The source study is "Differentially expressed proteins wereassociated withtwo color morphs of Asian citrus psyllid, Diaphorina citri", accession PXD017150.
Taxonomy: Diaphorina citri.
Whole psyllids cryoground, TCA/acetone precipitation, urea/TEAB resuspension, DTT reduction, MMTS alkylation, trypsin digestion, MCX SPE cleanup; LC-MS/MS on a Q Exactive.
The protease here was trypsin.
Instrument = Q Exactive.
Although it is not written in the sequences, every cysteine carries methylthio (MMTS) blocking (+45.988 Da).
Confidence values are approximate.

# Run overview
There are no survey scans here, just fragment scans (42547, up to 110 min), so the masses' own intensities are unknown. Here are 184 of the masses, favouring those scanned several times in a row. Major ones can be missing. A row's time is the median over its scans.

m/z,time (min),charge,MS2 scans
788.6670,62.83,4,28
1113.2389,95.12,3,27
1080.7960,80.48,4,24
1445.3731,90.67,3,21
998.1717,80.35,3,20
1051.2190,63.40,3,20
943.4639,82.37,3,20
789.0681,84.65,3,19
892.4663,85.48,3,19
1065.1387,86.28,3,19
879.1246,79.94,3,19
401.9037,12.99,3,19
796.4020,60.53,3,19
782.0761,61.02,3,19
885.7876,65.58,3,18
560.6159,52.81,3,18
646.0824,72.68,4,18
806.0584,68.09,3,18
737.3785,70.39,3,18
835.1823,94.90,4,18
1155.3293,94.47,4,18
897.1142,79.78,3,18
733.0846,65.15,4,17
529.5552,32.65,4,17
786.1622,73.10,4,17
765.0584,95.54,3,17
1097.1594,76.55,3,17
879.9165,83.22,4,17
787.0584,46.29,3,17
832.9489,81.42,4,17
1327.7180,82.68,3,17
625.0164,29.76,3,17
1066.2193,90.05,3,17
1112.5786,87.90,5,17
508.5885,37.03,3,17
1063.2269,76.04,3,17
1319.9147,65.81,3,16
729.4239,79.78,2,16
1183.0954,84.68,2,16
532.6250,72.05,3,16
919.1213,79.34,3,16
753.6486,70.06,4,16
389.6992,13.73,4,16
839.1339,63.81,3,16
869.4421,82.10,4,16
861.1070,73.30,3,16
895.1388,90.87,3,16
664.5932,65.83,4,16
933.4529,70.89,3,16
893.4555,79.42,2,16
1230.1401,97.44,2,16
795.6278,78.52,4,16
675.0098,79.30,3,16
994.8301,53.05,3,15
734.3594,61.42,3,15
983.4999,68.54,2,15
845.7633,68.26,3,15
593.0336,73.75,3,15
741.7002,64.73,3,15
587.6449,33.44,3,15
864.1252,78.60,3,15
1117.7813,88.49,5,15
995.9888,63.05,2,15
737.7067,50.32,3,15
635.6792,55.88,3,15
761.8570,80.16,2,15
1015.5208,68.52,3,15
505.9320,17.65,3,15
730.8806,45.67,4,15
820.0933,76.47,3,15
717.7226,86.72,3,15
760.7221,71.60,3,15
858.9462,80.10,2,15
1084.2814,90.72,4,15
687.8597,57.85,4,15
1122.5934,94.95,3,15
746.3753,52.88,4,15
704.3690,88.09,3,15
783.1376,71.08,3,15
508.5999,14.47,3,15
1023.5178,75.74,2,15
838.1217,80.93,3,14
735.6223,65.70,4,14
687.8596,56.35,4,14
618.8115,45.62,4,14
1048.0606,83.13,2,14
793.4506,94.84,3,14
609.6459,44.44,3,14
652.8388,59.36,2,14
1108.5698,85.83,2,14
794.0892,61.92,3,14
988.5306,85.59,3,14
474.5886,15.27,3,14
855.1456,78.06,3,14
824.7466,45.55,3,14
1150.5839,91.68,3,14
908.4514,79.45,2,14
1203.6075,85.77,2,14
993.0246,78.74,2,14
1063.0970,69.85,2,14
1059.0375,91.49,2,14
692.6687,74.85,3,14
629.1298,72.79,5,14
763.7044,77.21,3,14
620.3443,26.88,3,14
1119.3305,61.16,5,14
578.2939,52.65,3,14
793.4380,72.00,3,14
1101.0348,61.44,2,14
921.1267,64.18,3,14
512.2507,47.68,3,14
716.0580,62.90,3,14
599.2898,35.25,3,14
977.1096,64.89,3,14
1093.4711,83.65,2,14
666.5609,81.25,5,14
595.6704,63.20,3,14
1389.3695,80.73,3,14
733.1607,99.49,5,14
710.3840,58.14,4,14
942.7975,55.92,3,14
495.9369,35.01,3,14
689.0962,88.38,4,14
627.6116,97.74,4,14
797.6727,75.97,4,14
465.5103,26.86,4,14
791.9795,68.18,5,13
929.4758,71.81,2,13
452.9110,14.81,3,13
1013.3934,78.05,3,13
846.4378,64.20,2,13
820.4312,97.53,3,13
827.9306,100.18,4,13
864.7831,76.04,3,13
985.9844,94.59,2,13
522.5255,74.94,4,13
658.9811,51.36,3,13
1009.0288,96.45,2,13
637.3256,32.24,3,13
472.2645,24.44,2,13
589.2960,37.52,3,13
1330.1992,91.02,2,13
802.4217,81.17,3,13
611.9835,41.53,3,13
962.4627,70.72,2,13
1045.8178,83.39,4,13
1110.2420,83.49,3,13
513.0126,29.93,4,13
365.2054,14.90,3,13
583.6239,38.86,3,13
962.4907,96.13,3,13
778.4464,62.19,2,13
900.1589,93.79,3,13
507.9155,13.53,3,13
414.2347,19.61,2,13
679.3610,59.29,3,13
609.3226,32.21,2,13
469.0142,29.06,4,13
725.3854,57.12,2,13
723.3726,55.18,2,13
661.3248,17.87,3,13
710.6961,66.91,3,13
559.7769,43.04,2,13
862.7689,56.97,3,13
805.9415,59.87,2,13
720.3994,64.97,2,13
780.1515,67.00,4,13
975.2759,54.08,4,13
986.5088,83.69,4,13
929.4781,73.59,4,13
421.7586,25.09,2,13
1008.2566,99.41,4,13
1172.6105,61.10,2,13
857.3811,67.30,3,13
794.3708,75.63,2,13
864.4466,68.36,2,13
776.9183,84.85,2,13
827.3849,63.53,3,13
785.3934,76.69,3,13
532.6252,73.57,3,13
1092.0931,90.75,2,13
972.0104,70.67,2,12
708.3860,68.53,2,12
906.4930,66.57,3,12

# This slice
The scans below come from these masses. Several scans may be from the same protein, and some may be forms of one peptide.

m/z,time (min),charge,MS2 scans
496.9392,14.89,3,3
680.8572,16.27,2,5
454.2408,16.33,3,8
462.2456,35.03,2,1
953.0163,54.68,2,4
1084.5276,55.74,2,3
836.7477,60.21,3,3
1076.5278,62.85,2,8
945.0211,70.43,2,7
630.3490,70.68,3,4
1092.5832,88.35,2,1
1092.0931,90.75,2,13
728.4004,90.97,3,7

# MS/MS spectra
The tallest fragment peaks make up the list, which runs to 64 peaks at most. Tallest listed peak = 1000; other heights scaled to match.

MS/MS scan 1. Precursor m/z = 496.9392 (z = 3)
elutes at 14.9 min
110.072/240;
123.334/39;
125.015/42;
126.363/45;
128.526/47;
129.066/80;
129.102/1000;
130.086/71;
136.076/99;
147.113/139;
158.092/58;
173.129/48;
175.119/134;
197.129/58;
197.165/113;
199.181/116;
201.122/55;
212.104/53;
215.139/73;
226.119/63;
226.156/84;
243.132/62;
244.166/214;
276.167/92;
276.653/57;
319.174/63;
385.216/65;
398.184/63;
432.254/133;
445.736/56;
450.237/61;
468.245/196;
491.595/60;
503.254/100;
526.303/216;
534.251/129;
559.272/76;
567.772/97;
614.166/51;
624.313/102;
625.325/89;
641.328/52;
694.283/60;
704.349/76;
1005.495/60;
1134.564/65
Suggested sequence: KIIEDTNDKLSGR - near certain, 99%
Fragment ions: y1-NH3 158.09 | y1 175.12 | y3 319.17 | y4 432.25 | y8²⁺ 445.74 | y9²⁺ 503.25 | y10²⁺ 567.77 | y11²⁺ 624.31 | y9 1005.50

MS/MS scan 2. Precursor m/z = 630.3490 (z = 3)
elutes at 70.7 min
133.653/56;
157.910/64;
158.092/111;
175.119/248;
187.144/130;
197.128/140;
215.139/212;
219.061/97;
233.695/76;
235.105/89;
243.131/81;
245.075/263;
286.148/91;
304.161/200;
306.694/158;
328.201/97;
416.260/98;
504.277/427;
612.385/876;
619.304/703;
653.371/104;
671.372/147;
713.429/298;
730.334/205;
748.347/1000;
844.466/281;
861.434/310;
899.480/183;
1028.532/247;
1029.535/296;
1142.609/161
Suggested sequence: ITAQSFVINAMTPVLQR - very likely, 90%
Fragment ions: y1-NH3 158.09 | y1 175.12 | a2 187.14 | b2-H2O 197.13 | b2 215.14 | SF internal 235.11 | y2-NH3 286.15 | y5²⁺ 306.69 | y3 416.26 | y5 612.39 | y6 713.43 | y7 844.47 | b10-NH3 1028.53 | y9 1029.54
Further peaks fit a co-eluting peptide: AKLEQTLDELEDSLER [z=3] - y2 304.16 | y4 504.28 | y5 619.30 | b6 671.37 | y6 748.35 | y7 861.43 | b8 899.48

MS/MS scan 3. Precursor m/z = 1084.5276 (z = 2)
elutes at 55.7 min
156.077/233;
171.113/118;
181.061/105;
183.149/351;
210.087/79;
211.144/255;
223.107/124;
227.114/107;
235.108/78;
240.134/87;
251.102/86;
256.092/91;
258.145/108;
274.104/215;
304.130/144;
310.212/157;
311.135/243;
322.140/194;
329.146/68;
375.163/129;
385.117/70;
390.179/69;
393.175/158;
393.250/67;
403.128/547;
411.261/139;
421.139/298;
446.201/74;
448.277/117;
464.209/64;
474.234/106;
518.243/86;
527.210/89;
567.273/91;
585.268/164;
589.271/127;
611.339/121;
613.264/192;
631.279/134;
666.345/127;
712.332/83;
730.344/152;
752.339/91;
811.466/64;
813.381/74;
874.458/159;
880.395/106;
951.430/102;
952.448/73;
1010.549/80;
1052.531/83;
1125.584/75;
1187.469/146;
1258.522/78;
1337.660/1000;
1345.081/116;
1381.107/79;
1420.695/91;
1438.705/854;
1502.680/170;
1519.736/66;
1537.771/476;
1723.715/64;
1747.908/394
Suggested sequence: ESGM(+15.99)PIVTPDDAQSLYSTLK - near certain, 99%
Fragment ions: PI-CO internal 183.15 | PI internal 211.14 | YS-CO internal 223.11 | YS internal 251.10 | b3-H2O 256.09 | b3 274.10 | PIV internal 310.21 | b4-H2O 403.13 | PIVT internal 411.26 | b4 421.14 | y4 448.28 | PDDAQ internal 527.21 | b6-CH4SO 567.27 | y5 611.34 | b6-H2O 613.26 | b6 631.28 | b7-CH4SO 666.35 | b7-H2O 712.33 | b7 730.34 | b8-H2O 813.38 | y16²⁺ 874.46 | y9 1010.55 | p-CH4SO²⁺ 1052.53 | y10 1125.58 | y12 1337.66 | y13-H2O 1420.70 | y13 1438.71 | y14 1537.77 | y16 1747.91

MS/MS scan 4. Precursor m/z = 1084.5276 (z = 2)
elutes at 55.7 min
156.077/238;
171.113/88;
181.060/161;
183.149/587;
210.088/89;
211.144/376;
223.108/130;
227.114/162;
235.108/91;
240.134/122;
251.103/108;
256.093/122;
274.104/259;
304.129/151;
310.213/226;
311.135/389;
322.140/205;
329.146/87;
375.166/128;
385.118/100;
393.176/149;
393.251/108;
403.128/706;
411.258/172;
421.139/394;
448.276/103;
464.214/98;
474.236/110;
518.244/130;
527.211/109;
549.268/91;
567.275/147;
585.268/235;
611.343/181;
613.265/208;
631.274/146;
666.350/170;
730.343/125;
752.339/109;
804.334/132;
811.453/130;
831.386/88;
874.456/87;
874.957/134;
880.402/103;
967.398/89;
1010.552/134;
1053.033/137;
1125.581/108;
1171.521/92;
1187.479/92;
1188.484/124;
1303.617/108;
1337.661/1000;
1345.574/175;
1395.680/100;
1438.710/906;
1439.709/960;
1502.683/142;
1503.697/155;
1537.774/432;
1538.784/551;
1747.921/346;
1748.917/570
Same precursor as scan 3 and at about the same time. Shared peaks include that scan's y5, y9, y10, y12, y13, y14, y16 and y16²⁺.
Suggested sequence: ESGM(+15.99)PIVTPDDAQSLYSTLK - near certain, 99%
Fragment ions: b3-H2O 256.09 | b3 274.10 | PIV internal 310.21 | b4-H2O 403.13 | PIVT internal 411.26 | b4 421.14 | y4 448.28 | PDDAQ internal 527.21 | b6-CH4SO 567.28 | y5 611.34 | b6-H2O 613.27 | b6 631.27 | b7-CH4SO 666.35 | b7 730.34 | y7 811.45 | b8 831.39 | y16²⁺ 874.46 | y16²⁺ M+1 874.96 | y9 1010.55 | y10 1125.58 | y12 1337.66 | y13 1438.71 | y13 M+1 1439.71 | y14 1537.77 | y14 M+1 1538.78 | y16 1747.92 | y16 M+1 1748.92

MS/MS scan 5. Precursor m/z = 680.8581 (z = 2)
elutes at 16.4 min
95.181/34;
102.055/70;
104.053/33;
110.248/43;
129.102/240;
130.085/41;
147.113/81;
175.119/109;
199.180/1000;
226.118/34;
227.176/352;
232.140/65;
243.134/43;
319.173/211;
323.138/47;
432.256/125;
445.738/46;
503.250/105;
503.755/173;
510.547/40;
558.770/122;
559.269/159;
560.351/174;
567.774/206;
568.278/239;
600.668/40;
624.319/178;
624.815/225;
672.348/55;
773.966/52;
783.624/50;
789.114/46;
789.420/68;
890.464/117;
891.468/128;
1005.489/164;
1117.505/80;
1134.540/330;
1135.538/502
Against scan 1, this peptide measures about 128.09 Da lighter. Shared peaks include that scan's y1, y3, y4, y8²⁺, y9, y9²⁺, y10²⁺ and y11²⁺.
Suggested sequence: IIEDTNDKLSGR - near certain, 99%
Fragment ions: Imm-E 102.06 | y1 175.12 | a2 199.18 | b2 227.18 | y2 232.14 | IE internal 243.13 | y3 319.17 | y4 432.26 | y8²⁺ 445.74 | y9²⁺ 503.25 | y10-H2O²⁺ 558.77 | y10-H2O²⁺ M+1 559.27 | y5 560.35 | y10²⁺ 567.77 | y10²⁺ M+1 568.28 | y11²⁺ 624.32 | y11²⁺ M+1 624.82 | p-NH3²⁺ 672.35 | y7 789.42 | y8 890.46 | y8 M+1 891.47 | y9 1005.49 | y10-NH3 1117.51 | y10 1134.54

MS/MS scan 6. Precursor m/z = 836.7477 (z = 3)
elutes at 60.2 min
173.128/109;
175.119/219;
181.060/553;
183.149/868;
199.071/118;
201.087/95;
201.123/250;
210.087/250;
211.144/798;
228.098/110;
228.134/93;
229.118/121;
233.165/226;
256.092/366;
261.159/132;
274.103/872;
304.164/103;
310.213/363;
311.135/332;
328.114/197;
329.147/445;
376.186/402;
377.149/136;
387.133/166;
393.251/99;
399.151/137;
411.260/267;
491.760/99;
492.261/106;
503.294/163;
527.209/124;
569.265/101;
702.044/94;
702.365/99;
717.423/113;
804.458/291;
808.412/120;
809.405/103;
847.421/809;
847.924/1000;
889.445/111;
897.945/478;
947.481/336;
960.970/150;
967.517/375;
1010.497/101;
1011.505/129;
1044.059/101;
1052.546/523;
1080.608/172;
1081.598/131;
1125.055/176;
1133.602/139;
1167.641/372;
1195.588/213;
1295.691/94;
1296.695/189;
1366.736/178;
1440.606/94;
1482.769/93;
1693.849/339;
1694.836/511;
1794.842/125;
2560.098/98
Suggested sequence: ESGMPIVTPDDAQSLYSTLKAER - near certain, 99%
Fragment ions: y1 175.12 | b2-H2O 199.07 | b3-H2O 256.09 | b3 274.10 | y2 304.16 | PIV internal 310.21 | PDD internal 328.11 | b4-H2O 387.13 | PDDA internal 399.15 | PIVT internal 411.26 | y4 503.29 | PDDAQ internal 527.21 | y6 717.42 | y7 804.46 | y15²⁺ 847.42 | y15²⁺ M+1 847.92 | y16-NH3²⁺ 889.45 | y16²⁺ 897.95 | y17²⁺ 947.48 | y8 967.52 | y19²⁺ 1052.55 | y9 1080.61 | y10 1167.64 | y11 1295.69 | y12 1366.74 | y15 1693.85

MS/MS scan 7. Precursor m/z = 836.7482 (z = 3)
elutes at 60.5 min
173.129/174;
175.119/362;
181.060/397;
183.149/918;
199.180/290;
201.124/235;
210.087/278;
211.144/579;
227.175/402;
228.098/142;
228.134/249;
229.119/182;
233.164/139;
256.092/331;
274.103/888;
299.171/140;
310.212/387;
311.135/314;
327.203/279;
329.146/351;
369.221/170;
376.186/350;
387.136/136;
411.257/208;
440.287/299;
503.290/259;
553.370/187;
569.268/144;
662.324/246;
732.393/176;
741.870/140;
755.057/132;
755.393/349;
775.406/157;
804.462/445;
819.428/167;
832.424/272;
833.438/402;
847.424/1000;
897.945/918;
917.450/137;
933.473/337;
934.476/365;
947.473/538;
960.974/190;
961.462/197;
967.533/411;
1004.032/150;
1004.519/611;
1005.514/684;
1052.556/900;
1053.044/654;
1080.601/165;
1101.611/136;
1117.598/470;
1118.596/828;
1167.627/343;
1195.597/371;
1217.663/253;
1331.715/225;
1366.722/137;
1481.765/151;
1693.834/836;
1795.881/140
Same precursor as scan 6 and at about the same time. Shared peaks include scan 6's y9, y10, y12, y15, y15²⁺, y16²⁺, y17²⁺ and y19²⁺.
Suggested sequence: ESGMPIVTPDDAQSLYSTLKAER - near certain, 99%
Fragment ions: y1 175.12 | b3-H2O 256.09 | b3 274.10 | PIV internal 310.21 | b4-H2O 387.14 | PIVT internal 411.26 | y4 503.29 | y7 804.46 | y15²⁺ 847.42 | y16²⁺ 897.95 | y17²⁺ 947.47 | y8 967.53 | y18²⁺ 1004.03 | y19²⁺ 1052.56 | y9 1080.60 | y10 1167.63 | y12 1366.72 | y13 1481.77 | y15 1693.83

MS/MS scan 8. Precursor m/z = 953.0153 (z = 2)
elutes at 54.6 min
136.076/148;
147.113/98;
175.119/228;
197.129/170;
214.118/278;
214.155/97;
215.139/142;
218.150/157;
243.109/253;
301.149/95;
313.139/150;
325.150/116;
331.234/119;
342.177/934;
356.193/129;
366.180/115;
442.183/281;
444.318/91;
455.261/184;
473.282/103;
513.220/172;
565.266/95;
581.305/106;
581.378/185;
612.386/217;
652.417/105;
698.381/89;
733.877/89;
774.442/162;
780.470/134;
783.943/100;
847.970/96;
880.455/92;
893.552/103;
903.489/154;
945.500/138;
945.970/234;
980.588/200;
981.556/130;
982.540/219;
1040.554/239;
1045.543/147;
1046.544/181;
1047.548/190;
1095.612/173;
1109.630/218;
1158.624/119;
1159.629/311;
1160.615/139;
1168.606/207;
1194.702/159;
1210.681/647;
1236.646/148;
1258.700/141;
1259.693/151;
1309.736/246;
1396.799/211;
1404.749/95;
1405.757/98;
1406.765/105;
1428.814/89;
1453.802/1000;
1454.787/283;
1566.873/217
Compared with scan 2, the neutral mass is about 15.99 Da heavier. Recurring here: that scan's b2, y1 and y5. Shifted by that mass: scan 2's y9 to 1045.54.
Suggested sequence: ITAQSFVINAM(+15.99)TPVLQR - very likely, 90%
Fragment ions: y1 175.12 | b2-H2O 197.13 | b2 215.14 | y5 612.39 | y9 1045.54 | y9 M+1 1046.54 | y9 M+2 1047.55 | y10 1158.62 | y12 1404.75 | y12 M+1 1405.76 | y12 M+2 1406.77

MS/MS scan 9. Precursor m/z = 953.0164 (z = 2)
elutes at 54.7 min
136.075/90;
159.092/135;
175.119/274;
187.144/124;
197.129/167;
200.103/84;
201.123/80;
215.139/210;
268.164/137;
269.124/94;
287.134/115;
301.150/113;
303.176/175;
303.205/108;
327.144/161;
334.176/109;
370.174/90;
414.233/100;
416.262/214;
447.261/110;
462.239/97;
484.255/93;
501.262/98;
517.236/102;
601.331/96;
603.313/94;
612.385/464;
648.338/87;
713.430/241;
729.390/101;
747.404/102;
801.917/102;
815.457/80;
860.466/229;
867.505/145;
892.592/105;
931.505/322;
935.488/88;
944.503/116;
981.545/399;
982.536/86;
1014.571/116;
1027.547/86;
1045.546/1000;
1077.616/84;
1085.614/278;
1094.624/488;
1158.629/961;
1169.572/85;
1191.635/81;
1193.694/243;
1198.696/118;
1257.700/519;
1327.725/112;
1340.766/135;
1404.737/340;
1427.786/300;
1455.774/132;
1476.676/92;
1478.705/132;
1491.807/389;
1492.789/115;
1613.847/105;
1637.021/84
Same precursor as scan 8 and at about the same time. Recurring here: that scan's b2, y1, y5, y9 and y10.
Suggested sequence: ITAQSFVINAM(+15.99)TPVLQR - near certain, 99%
Fragment ions: y1 175.12 | a2 187.14 | b2-H2O 197.13 | AQ internal 200.10 | b2 215.14 | b3-H2O 268.16 | AQS-H2O internal 269.12 | AQS internal 287.13 | TAQ internal 301.15 | y2 303.18 | SFV internal 334.18 | b4 414.23 | y3 416.26 | SFVI internal 447.26 | b5 501.26 | y5 612.39 | b6 648.34 | y6 713.43 | b7-H2O 729.39 | b7 747.40 | y14-NH3²⁺ 801.92 | y7 860.47 | y8-CH4SO 867.51 | y8 931.51 | p-NH3²⁺ 944.50 | y9-CH4SO 981.55 | b10-H2O 1027.55 | y9 1045.55 | y10 1158.63 | y11-CH4SO 1193.69 | y11 1257.70 | y12-CH4SO 1340.77 | y13 1491.81

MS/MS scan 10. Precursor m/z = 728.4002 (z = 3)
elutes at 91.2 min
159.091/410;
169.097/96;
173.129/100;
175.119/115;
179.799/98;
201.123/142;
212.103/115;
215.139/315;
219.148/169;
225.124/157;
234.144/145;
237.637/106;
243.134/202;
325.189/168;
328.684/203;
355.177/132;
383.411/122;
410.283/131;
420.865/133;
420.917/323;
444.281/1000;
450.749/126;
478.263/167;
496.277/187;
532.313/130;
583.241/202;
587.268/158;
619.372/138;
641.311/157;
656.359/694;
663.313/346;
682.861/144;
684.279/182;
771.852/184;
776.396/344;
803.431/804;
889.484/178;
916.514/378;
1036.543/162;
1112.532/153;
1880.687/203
Suggested sequence: ELGLTLPAWTNAIFPDPLSK - very likely, 90%
Fragment ions: Imm-W 159.09 | PA internal 169.10 | LS-CO internal 173.13 | LS internal 201.12 | a2 215.14 | b2-H2O 225.12 | y2 234.14 | b2 243.13 | y6²⁺ 328.68 | PAW internal 355.18 | y4 444.28 | b5-H2O 496.28 | y6 656.36 | y7 803.43 | y8 916.51

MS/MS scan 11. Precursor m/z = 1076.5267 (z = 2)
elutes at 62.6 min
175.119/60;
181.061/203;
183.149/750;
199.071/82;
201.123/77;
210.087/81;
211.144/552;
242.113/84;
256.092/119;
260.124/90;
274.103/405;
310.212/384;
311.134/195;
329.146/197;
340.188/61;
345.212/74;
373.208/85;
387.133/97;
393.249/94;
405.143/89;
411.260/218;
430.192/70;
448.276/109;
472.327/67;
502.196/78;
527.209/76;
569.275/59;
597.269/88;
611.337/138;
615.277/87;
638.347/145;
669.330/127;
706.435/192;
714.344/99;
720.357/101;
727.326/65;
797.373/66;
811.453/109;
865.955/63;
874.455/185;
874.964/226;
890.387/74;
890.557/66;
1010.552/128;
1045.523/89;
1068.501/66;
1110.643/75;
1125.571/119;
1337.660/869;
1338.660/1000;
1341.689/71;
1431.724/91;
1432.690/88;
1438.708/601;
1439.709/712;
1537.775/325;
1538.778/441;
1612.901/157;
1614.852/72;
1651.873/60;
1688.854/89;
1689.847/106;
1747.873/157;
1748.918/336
Compared with scan 3, this peptide measures about 16.00 Da lighter. The peaks in common include that scan's y4, y5, y9, y10, y12, y13, y14 and y16²⁺. Moved by the same mass: scan 3's b4 to 405.14, b6 to 615.28, b7 to 714.34.
Suggested sequence: ESGMPIVTPDDAQSLYSTLK - near certain, 99%
Fragment ions: b2-H2O 199.07 | b3-H2O 256.09 | b3 274.10 | PIV internal 310.21 | b4-H2O 387.13 | b4 405.14 | PIVT internal 411.26 | y4 448.28 | b5 502.20 | PDDAQ internal 527.21 | b6-H2O 597.27 | y5 611.34 | b6 615.28 | y12²⁺ 669.33 | b7 714.34 | y7 811.45 | y16-NH3²⁺ 865.96 | y16²⁺ 874.46 | y16²⁺ M+1 874.96 | y9 1010.55 | y10 1125.57 | y12 1337.66 | y12 M+1 1338.66 | y13 1438.71 | y13 M+1 1439.71 | y14 1537.78 | y14 M+1 1538.78

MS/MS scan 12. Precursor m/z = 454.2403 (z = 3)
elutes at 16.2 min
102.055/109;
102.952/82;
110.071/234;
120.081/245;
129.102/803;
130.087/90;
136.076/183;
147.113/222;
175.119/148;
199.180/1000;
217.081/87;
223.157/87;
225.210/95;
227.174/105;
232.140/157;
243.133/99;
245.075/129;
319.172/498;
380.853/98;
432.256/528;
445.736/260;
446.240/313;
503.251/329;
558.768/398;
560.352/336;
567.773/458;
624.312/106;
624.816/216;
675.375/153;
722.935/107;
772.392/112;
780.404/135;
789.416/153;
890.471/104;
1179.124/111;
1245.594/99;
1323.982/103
The same neutral mass as scan 5, at another charge and at about the same time. The peaks in common include that scan's y4, y5, y7, y8, y8²⁺, y9²⁺, y10²⁺ and y11²⁺.
Suggested sequence: IIEDTNDKLSGR - near certain, 99%
Fragment ions: Imm-E 102.06 | y1 175.12 | a2 199.18 | DT internal 217.08 | b2 227.17 | y2 232.14 | IE internal 243.13 | ED internal 245.08 | y3 319.17 | y4 432.26 | y8²⁺ 445.74 | y9²⁺ 503.25 | y10-H2O²⁺ 558.77 | y5 560.35 | y10²⁺ 567.77 | y11²⁺ 624.31 | y6 675.38 | y7-NH3 772.39 | y7 789.42 | y8 890.47

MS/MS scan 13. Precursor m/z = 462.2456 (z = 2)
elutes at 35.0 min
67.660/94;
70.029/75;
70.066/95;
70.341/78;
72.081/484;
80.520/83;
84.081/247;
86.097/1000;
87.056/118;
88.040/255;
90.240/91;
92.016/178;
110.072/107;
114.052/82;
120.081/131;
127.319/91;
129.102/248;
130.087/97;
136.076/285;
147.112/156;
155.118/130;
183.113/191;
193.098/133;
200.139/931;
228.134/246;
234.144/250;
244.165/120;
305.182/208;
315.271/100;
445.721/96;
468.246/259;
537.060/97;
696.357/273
Suggested sequence: NLLDYASK - near certain, 99%
Fragment ions: Imm-K-NH3 84.08 | Imm-L/I 86.10 | a1 87.06 | Imm-D 88.04 | y1-H2O 129.10 | y1-NH3 130.09 | Imm-Y 136.08 | y1 147.11 | a2 200.14 | b2 228.13 | y2 234.14 | y3 305.18 | y4 468.25 | y6 696.36

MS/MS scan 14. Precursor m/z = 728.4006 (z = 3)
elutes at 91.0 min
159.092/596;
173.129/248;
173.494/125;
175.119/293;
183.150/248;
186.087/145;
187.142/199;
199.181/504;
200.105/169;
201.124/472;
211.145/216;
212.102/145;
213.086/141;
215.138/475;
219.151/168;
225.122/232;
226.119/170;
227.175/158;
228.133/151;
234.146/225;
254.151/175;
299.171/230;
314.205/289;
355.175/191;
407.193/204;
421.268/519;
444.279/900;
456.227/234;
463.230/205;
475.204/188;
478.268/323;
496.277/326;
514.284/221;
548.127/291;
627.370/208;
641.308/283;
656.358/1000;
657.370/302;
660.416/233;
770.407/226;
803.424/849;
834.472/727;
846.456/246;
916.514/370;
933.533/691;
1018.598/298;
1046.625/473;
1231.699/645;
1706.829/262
Same precursor as scan 10 and at about the same time. Shared peaks include that scan's y2, y4, y6, y7 and y8.
Suggested sequence: ELGLTLPAWTNAIFPDPLSK - very likely, 90%
Fragment ions: Imm-W 159.09 | a2 215.14 | b2-H2O 225.12 | y2 234.15 | NAI internal 299.17 | PAW internal 355.18 | y4 444.28 | b5-H2O 496.28 | b5 514.28 | b6 627.37 | y6 656.36 | y7 803.42 | y8 916.51

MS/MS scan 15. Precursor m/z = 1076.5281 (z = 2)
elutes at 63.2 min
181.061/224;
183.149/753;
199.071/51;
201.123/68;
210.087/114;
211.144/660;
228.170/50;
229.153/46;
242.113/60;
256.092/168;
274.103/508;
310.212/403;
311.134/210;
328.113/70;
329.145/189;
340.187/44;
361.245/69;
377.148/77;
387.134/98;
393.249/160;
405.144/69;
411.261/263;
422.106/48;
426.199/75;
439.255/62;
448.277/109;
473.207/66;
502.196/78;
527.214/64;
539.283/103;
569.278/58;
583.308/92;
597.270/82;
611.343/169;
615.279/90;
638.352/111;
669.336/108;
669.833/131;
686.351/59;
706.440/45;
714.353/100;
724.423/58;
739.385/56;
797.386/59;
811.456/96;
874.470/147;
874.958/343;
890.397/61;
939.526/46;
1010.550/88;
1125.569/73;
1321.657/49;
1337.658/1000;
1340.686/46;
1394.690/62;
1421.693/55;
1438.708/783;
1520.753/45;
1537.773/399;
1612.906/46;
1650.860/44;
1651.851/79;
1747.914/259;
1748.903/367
The same precursor as scan 11. The peaks in common include scan 11's y5, y7, y9, y10, y12, y12²⁺, y13 and y14.
Suggested sequence: ESGMPIVTPDDAQSLYSTLK - near certain, 99%
Fragment ions: PI-CO internal 183.15 | b2-H2O 199.07 | VT internal 201.12 | PI internal 211.14 | b3-H2O 256.09 | b3 274.10 | PIV internal 310.21 | PDD internal 328.11 | y3 361.25 | a4 377.15 | b4-H2O 387.13 | b4 405.14 | PIVT internal 411.26 | y4 448.28 | b5 502.20 | PDDAQ internal 527.21 | b6-H2O 597.27 | y5 611.34 | b6 615.28 | y12²⁺ 669.34 | y12²⁺ M+1 669.83 | a7 686.35 | b7 714.35 | y6 724.42 | b8-H2O 797.39 | y7 811.46 | y9 1010.55 | y10 1125.57 | y12 1337.66 | y13-NH3 1421.69 | y13 1438.71 | y14-NH3 1520.75 | y14 1537.77 | y15 1650.86 | y15 M+1 1651.85 | y16 1747.91 | y16 M+1 1748.90

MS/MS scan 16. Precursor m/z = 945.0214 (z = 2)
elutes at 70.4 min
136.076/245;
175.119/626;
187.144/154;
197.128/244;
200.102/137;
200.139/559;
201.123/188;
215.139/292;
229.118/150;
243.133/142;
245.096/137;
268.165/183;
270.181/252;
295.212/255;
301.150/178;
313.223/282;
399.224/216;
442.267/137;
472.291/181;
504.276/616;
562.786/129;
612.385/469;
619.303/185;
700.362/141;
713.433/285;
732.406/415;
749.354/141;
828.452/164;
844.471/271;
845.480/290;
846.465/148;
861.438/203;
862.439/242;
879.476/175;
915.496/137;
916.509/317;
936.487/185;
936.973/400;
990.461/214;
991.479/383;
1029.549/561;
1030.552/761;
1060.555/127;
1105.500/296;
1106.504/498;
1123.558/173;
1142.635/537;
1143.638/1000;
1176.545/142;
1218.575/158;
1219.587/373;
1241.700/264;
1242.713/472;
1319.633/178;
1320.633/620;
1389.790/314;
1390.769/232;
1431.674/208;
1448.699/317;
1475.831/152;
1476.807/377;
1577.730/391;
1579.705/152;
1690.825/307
Same neutral mass as scan 2, in a different charge state and at about the same time. Shared peaks include scan 2's b2, y1, y5, y6, y7 and y9.
Suggested sequence: ITAQSFVINAMTPVLQR - near certain, 99%
Fragment ions: y1 175.12 | a2 187.14 | b2-H2O 197.13 | b2 215.14 | b3-H2O 268.17 | TAQ internal 301.15 | y5 612.39 | y6 713.43 | y7 844.47 | y7 M+1 845.48 | y16-H2O²⁺ 879.48 | y9 1029.55 | y10 1142.64 | y11 1241.70
Further peaks fit a co-eluting peptide: AKLEQTLDELEDSLER [z=2] - b2 200.14 | b3 313.22 | b4 442.27 | y4 504.28 | y5 619.30 | y9 1105.50 | y11 1319.63

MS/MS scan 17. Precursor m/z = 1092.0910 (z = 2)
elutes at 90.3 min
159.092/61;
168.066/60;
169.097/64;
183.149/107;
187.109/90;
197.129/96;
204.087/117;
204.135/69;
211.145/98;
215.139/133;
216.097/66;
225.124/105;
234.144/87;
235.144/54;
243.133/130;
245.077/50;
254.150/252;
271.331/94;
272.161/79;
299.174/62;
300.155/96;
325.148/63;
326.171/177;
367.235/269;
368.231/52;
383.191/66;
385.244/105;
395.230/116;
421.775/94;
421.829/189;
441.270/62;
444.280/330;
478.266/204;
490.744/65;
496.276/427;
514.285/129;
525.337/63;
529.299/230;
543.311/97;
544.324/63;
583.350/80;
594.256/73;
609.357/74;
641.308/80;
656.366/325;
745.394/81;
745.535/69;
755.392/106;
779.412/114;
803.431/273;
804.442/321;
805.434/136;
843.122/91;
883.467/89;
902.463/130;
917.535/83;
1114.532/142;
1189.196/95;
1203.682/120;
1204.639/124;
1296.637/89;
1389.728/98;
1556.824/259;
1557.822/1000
The same neutral mass as scan 10, in a different charge state. Shared peaks include scan 10's b2, y2, y4, y6 and y7.
Suggested sequence: ELGLTLPAWTNAIFPDPLSK - very likely, 90%
Fragment ions: Imm-W 159.09 | a2 215.14 | b2-H2O 225.12 | y2 234.14 | b2 243.13 | a3 272.16 | b3 300.16 | DPL internal 326.17 | LGLT internal 385.24 | b4-H2O 395.23 | y4 444.28 | b5-H2O 496.28 | b5 514.29 | b6-H2O 609.36 | y6 656.37 | y7 803.43 | y14 1556.82

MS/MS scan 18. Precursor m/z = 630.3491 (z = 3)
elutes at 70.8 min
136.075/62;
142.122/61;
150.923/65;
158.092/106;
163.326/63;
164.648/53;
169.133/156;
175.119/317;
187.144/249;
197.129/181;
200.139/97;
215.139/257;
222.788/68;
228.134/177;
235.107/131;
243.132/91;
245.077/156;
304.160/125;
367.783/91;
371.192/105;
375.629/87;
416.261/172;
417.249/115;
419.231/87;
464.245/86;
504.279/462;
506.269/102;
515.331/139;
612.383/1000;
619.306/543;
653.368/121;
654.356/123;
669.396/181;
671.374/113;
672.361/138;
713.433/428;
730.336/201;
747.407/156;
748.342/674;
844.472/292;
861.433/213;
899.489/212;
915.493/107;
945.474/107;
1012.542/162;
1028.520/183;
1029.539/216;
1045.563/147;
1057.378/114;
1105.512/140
Same precursor as scan 2 and at about the same time. Shared peaks include that scan's b2, y1, y3, y5, y6 and y7.
Suggested sequence: ITAQSFVINAMTPVLQR - near certain, 99%
Fragment ions: y1-NH3 158.09 | y1 175.12 | a2 187.14 | b2-H2O 197.13 | b2 215.14 | IN internal 228.13 | SF internal 235.11 | y3 416.26 | y9-H2O²⁺ 506.27 | y4 515.33 | y5 612.38 | y6 713.43 | b7 747.41 | y7 844.47 | b10 1045.56
Further peaks fit a co-eluting peptide: AKLEQTLDELEDSLER [z=3] - b2 200.14 | y2 304.16 | y3 417.25 | y4 504.28 | y5 619.31 | b6 671.37 | y6 748.34 | y7 861.43 | b8 899.49 | b9 1028.52

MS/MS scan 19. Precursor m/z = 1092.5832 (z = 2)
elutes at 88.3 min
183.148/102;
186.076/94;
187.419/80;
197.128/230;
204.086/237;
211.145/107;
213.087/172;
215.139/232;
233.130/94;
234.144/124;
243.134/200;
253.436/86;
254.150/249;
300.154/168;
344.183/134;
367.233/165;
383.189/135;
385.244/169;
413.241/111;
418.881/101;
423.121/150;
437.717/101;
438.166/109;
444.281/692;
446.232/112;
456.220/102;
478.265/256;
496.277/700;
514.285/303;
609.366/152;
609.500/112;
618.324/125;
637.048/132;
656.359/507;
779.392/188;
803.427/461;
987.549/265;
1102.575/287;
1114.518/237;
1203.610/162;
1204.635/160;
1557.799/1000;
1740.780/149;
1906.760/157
Relative to scan 14, the neutral mass is about 0.97 Da heavier. Recurring here: that scan's b5, y2, y4, y6 and y7.
Suggested sequence: ELGLTLPAWTN(+0.98)AIFPDPLSK - near certain, 99%
Fragment ions: LP-CO internal 183.15 | LP internal 211.15 | PD internal 213.09 | a2 215.14 | y2 234.14 | b2 243.13 | b3 300.15 | a4 385.24 | b4 413.24 | y4 444.28 | PAWT internal 456.22 | b5-H2O 496.28 | b5 514.29 | y6 656.36 | y14²⁺ 779.39 | y7 803.43 | y9 987.55 | y10 1102.58 | y14 1557.80

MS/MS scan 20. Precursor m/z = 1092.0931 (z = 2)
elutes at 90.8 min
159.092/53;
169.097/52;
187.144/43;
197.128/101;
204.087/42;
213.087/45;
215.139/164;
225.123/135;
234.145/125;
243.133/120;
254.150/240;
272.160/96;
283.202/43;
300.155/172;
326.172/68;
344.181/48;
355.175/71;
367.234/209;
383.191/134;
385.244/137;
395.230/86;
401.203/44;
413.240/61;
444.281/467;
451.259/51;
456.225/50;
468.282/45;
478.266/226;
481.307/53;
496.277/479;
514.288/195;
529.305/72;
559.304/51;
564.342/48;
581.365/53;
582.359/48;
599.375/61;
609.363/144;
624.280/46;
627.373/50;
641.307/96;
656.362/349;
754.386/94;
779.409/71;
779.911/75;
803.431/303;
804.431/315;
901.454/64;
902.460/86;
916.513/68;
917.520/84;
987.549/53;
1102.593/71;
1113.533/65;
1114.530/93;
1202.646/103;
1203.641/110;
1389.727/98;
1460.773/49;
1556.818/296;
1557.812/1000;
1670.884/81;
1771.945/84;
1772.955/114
Same precursor as scan 17. Shared peaks include that scan's b2, b3, b5, y2, y4, y6, y7 and y14.
Suggested sequence: ELGLTLPAWTNAIFPDPLSK - near certain, 99%
Fragment ions: Imm-W 159.09 | PA internal 169.10 | PD internal 213.09 | a2 215.14 | b2-H2O 225.12 | y2 234.15 | b2 243.13 | a3 272.16 | b3 300.16 | DPL internal 326.17 | PAW internal 355.18 | a4 385.24 | b4-H2O 395.23 | b4 413.24 | y4 444.28 | PAWT internal 456.23 | b5-H2O 496.28 | b5 514.29 | y5 559.30 | a6 599.38 | b6-H2O 609.36 | b6 627.37 | PAWTNA internal 641.31 | y6 656.36 | y7 803.43 | y7 M+1 804.43 | y8 916.51 | y9 987.55 | y11 1202.65 | y11 M+1 1203.64 | y14 1556.82

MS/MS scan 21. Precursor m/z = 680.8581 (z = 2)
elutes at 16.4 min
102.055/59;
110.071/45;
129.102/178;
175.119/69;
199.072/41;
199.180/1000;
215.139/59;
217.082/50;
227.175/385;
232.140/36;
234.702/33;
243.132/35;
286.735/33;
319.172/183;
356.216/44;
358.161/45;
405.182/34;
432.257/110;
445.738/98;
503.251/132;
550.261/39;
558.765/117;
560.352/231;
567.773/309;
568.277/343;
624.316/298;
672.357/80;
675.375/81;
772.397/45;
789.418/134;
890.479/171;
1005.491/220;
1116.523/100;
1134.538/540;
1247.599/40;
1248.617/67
Same precursor as scan 5 and at about the same time. Recurring here: scan 5's y7, y8, y8²⁺, y9, y9²⁺, y10, y10²⁺ and y11²⁺.
Suggested sequence: IIEDTNDKLSGR - near certain, 99%
Fragment ions: Imm-E 102.06 | y1 175.12 | DT-H2O internal 199.07 | a2 199.18 | IE-CO internal 215.14 | DT internal 217.08 | b2 227.18 | y2 232.14 | IE internal 243.13 | y3 319.17 | b3 356.22 | IED internal 358.16 | y4 432.26 | y8²⁺ 445.74 | y9²⁺ 503.25 | y10-H2O²⁺ 558.77 | y5 560.35 | y10²⁺ 567.77 | y10²⁺ M+1 568.28 | y11²⁺ 624.32 | y6 675.38 | y7-NH3 772.40 | y7 789.42 | y8 890.48 | y9 1005.49 | y10-H2O 1116.52 | y10 1134.54

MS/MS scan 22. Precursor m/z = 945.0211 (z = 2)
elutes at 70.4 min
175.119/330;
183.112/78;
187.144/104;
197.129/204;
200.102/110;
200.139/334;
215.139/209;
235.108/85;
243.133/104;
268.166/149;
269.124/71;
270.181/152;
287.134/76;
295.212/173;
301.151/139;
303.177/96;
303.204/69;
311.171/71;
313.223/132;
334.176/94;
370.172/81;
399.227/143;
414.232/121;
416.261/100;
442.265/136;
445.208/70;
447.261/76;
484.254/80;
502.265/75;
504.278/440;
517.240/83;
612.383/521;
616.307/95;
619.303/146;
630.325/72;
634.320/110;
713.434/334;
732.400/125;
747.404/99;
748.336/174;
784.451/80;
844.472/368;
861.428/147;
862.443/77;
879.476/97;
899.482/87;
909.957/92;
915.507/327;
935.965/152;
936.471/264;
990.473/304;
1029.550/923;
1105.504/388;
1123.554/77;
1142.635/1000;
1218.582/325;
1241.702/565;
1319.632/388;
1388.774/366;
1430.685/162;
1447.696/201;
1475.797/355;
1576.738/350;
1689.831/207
Same precursor as scan 16 and at about the same time. The peaks in common include scan 16's b2, y1, y5, y6, y7, y9, y10 and y11.
Suggested sequence: ITAQSFVINAMTPVLQR - near certain, 99%
Fragment ions: y1 175.12 | a2 187.14 | b2-H2O 197.13 | AQ internal 200.10 | b2 215.14 | SF internal 235.11 | b3-H2O 268.17 | AQS-H2O internal 269.12 | AQS internal 287.13 | TAQ internal 301.15 | y2 303.18 | SFV internal 334.18 | b4 414.23 | y3 416.26 | SFVI internal 447.26 | y5 612.38 | b6-H2O 630.33 | y6 713.43 | b7 747.40 | y7 844.47 | y16-H2O²⁺ 879.48 | y8 915.51 | y9 1029.55 | y10 1142.64 | y11 1241.70 | y12 1388.77 | y13 1475.80
Further peaks fit a co-eluting peptide: AKLEQTLDELEDSLER [z=2] - b2 200.14 | b3 313.22 | b4 442.27 | y4 504.28 | y5 619.30 | b7 784.45 | y7 861.43 | b8 899.48 | y8 990.47 | y9 1105.50 | y10 1218.58 | y11 1319.63 | y12 1447.70 | y13 1576.74

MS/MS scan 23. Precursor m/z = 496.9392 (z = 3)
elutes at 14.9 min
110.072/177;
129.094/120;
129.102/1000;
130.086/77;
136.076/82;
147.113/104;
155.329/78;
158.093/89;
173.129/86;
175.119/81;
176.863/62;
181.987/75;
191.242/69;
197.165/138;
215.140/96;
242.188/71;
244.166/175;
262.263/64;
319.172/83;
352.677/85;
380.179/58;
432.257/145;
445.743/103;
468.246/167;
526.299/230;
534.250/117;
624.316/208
The same precursor as scan 1 and at about the same time. The peaks in common include that scan's y1, y3, y4, y8²⁺ and y11²⁺.
Suggested sequence: KIIEDTNDKLSGR - very likely, 90%
Fragment ions: y1-NH3 158.09 | y1 175.12 | b2 242.19 | y3 319.17 | y4 432.26 | y8²⁺ 445.74 | y11²⁺ 624.32

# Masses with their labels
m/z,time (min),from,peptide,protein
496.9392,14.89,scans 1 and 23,KIIEDTNDKLSGR,Venom acid phosphatase Acph-1 isoform X1 (A0A1S3D5S2)
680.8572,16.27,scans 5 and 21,IIEDTNDKLSGR,Venom acid phosphatase Acph-1 isoform X1 (A0A1S3D5S2)
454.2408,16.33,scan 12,IIEDTNDKLSGR,Venom acid phosphatase Acph-1 isoform X1 (A0A1S3D5S2)
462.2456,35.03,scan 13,NLLDYASK,Venom acid phosphatase Acph-1 isoform X1 (A0A1S3D5S2)
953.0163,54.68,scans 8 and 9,ITAQSFVINAM(+15.99)TPVLQR,Venom acid phosphatase Acph-1 isoform X1 (A0A1S3D5S2)
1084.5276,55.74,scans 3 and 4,ESGM(+15.99)PIVTPDDAQSLYSTLK,Venom acid phosphatase Acph-1 isoform X1 (A0A1S3D5S2)
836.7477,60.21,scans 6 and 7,ESGMPIVTPDDAQSLYSTLKAER,Venom acid phosphatase Acph-1 isoform X1 (A0A1S3D5S2)
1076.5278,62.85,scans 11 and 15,ESGMPIVTPDDAQSLYSTLK,Venom acid phosphatase Acph-1 isoform X1 (A0A1S3D5S2)
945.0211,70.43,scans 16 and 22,ITAQSFVINAMTPVLQR,Venom acid phosphatase Acph-1 isoform X1 (A0A1S3D5S2)
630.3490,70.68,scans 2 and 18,ITAQSFVINAMTPVLQR,Venom acid phosphatase Acph-1 isoform X1 (A0A1S3D5S2)
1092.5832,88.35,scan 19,ELGLTLPAWTN(+0.98)AIFPDPLSK,Venom acid phosphatase Acph-1 isoform X1 (A0A1S3D5S2)
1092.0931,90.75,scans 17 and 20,ELGLTLPAWTNAIFPDPLSK,Venom acid phosphatase Acph-1 isoform X1 (A0A1S3D5S2)
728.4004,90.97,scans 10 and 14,ELGLTLPAWTNAIFPDPLSK,Venom acid phosphatase Acph-1 isoform X1 (A0A1S3D5S2)

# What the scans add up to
- Scans 1, 2, 3, 4, 5, 6, 7, 8, 9, 10, 11, 12, 13, 14, 15, 16, 17, 18, 19, 20, 21, 22 and 23: 7 peptides of Venom acid phosphatase Acph-1 isoform X1 (LOC103511891, A0A1S3D5S2). These scans cover residues 224-291 and 300-312 of its 423 residues.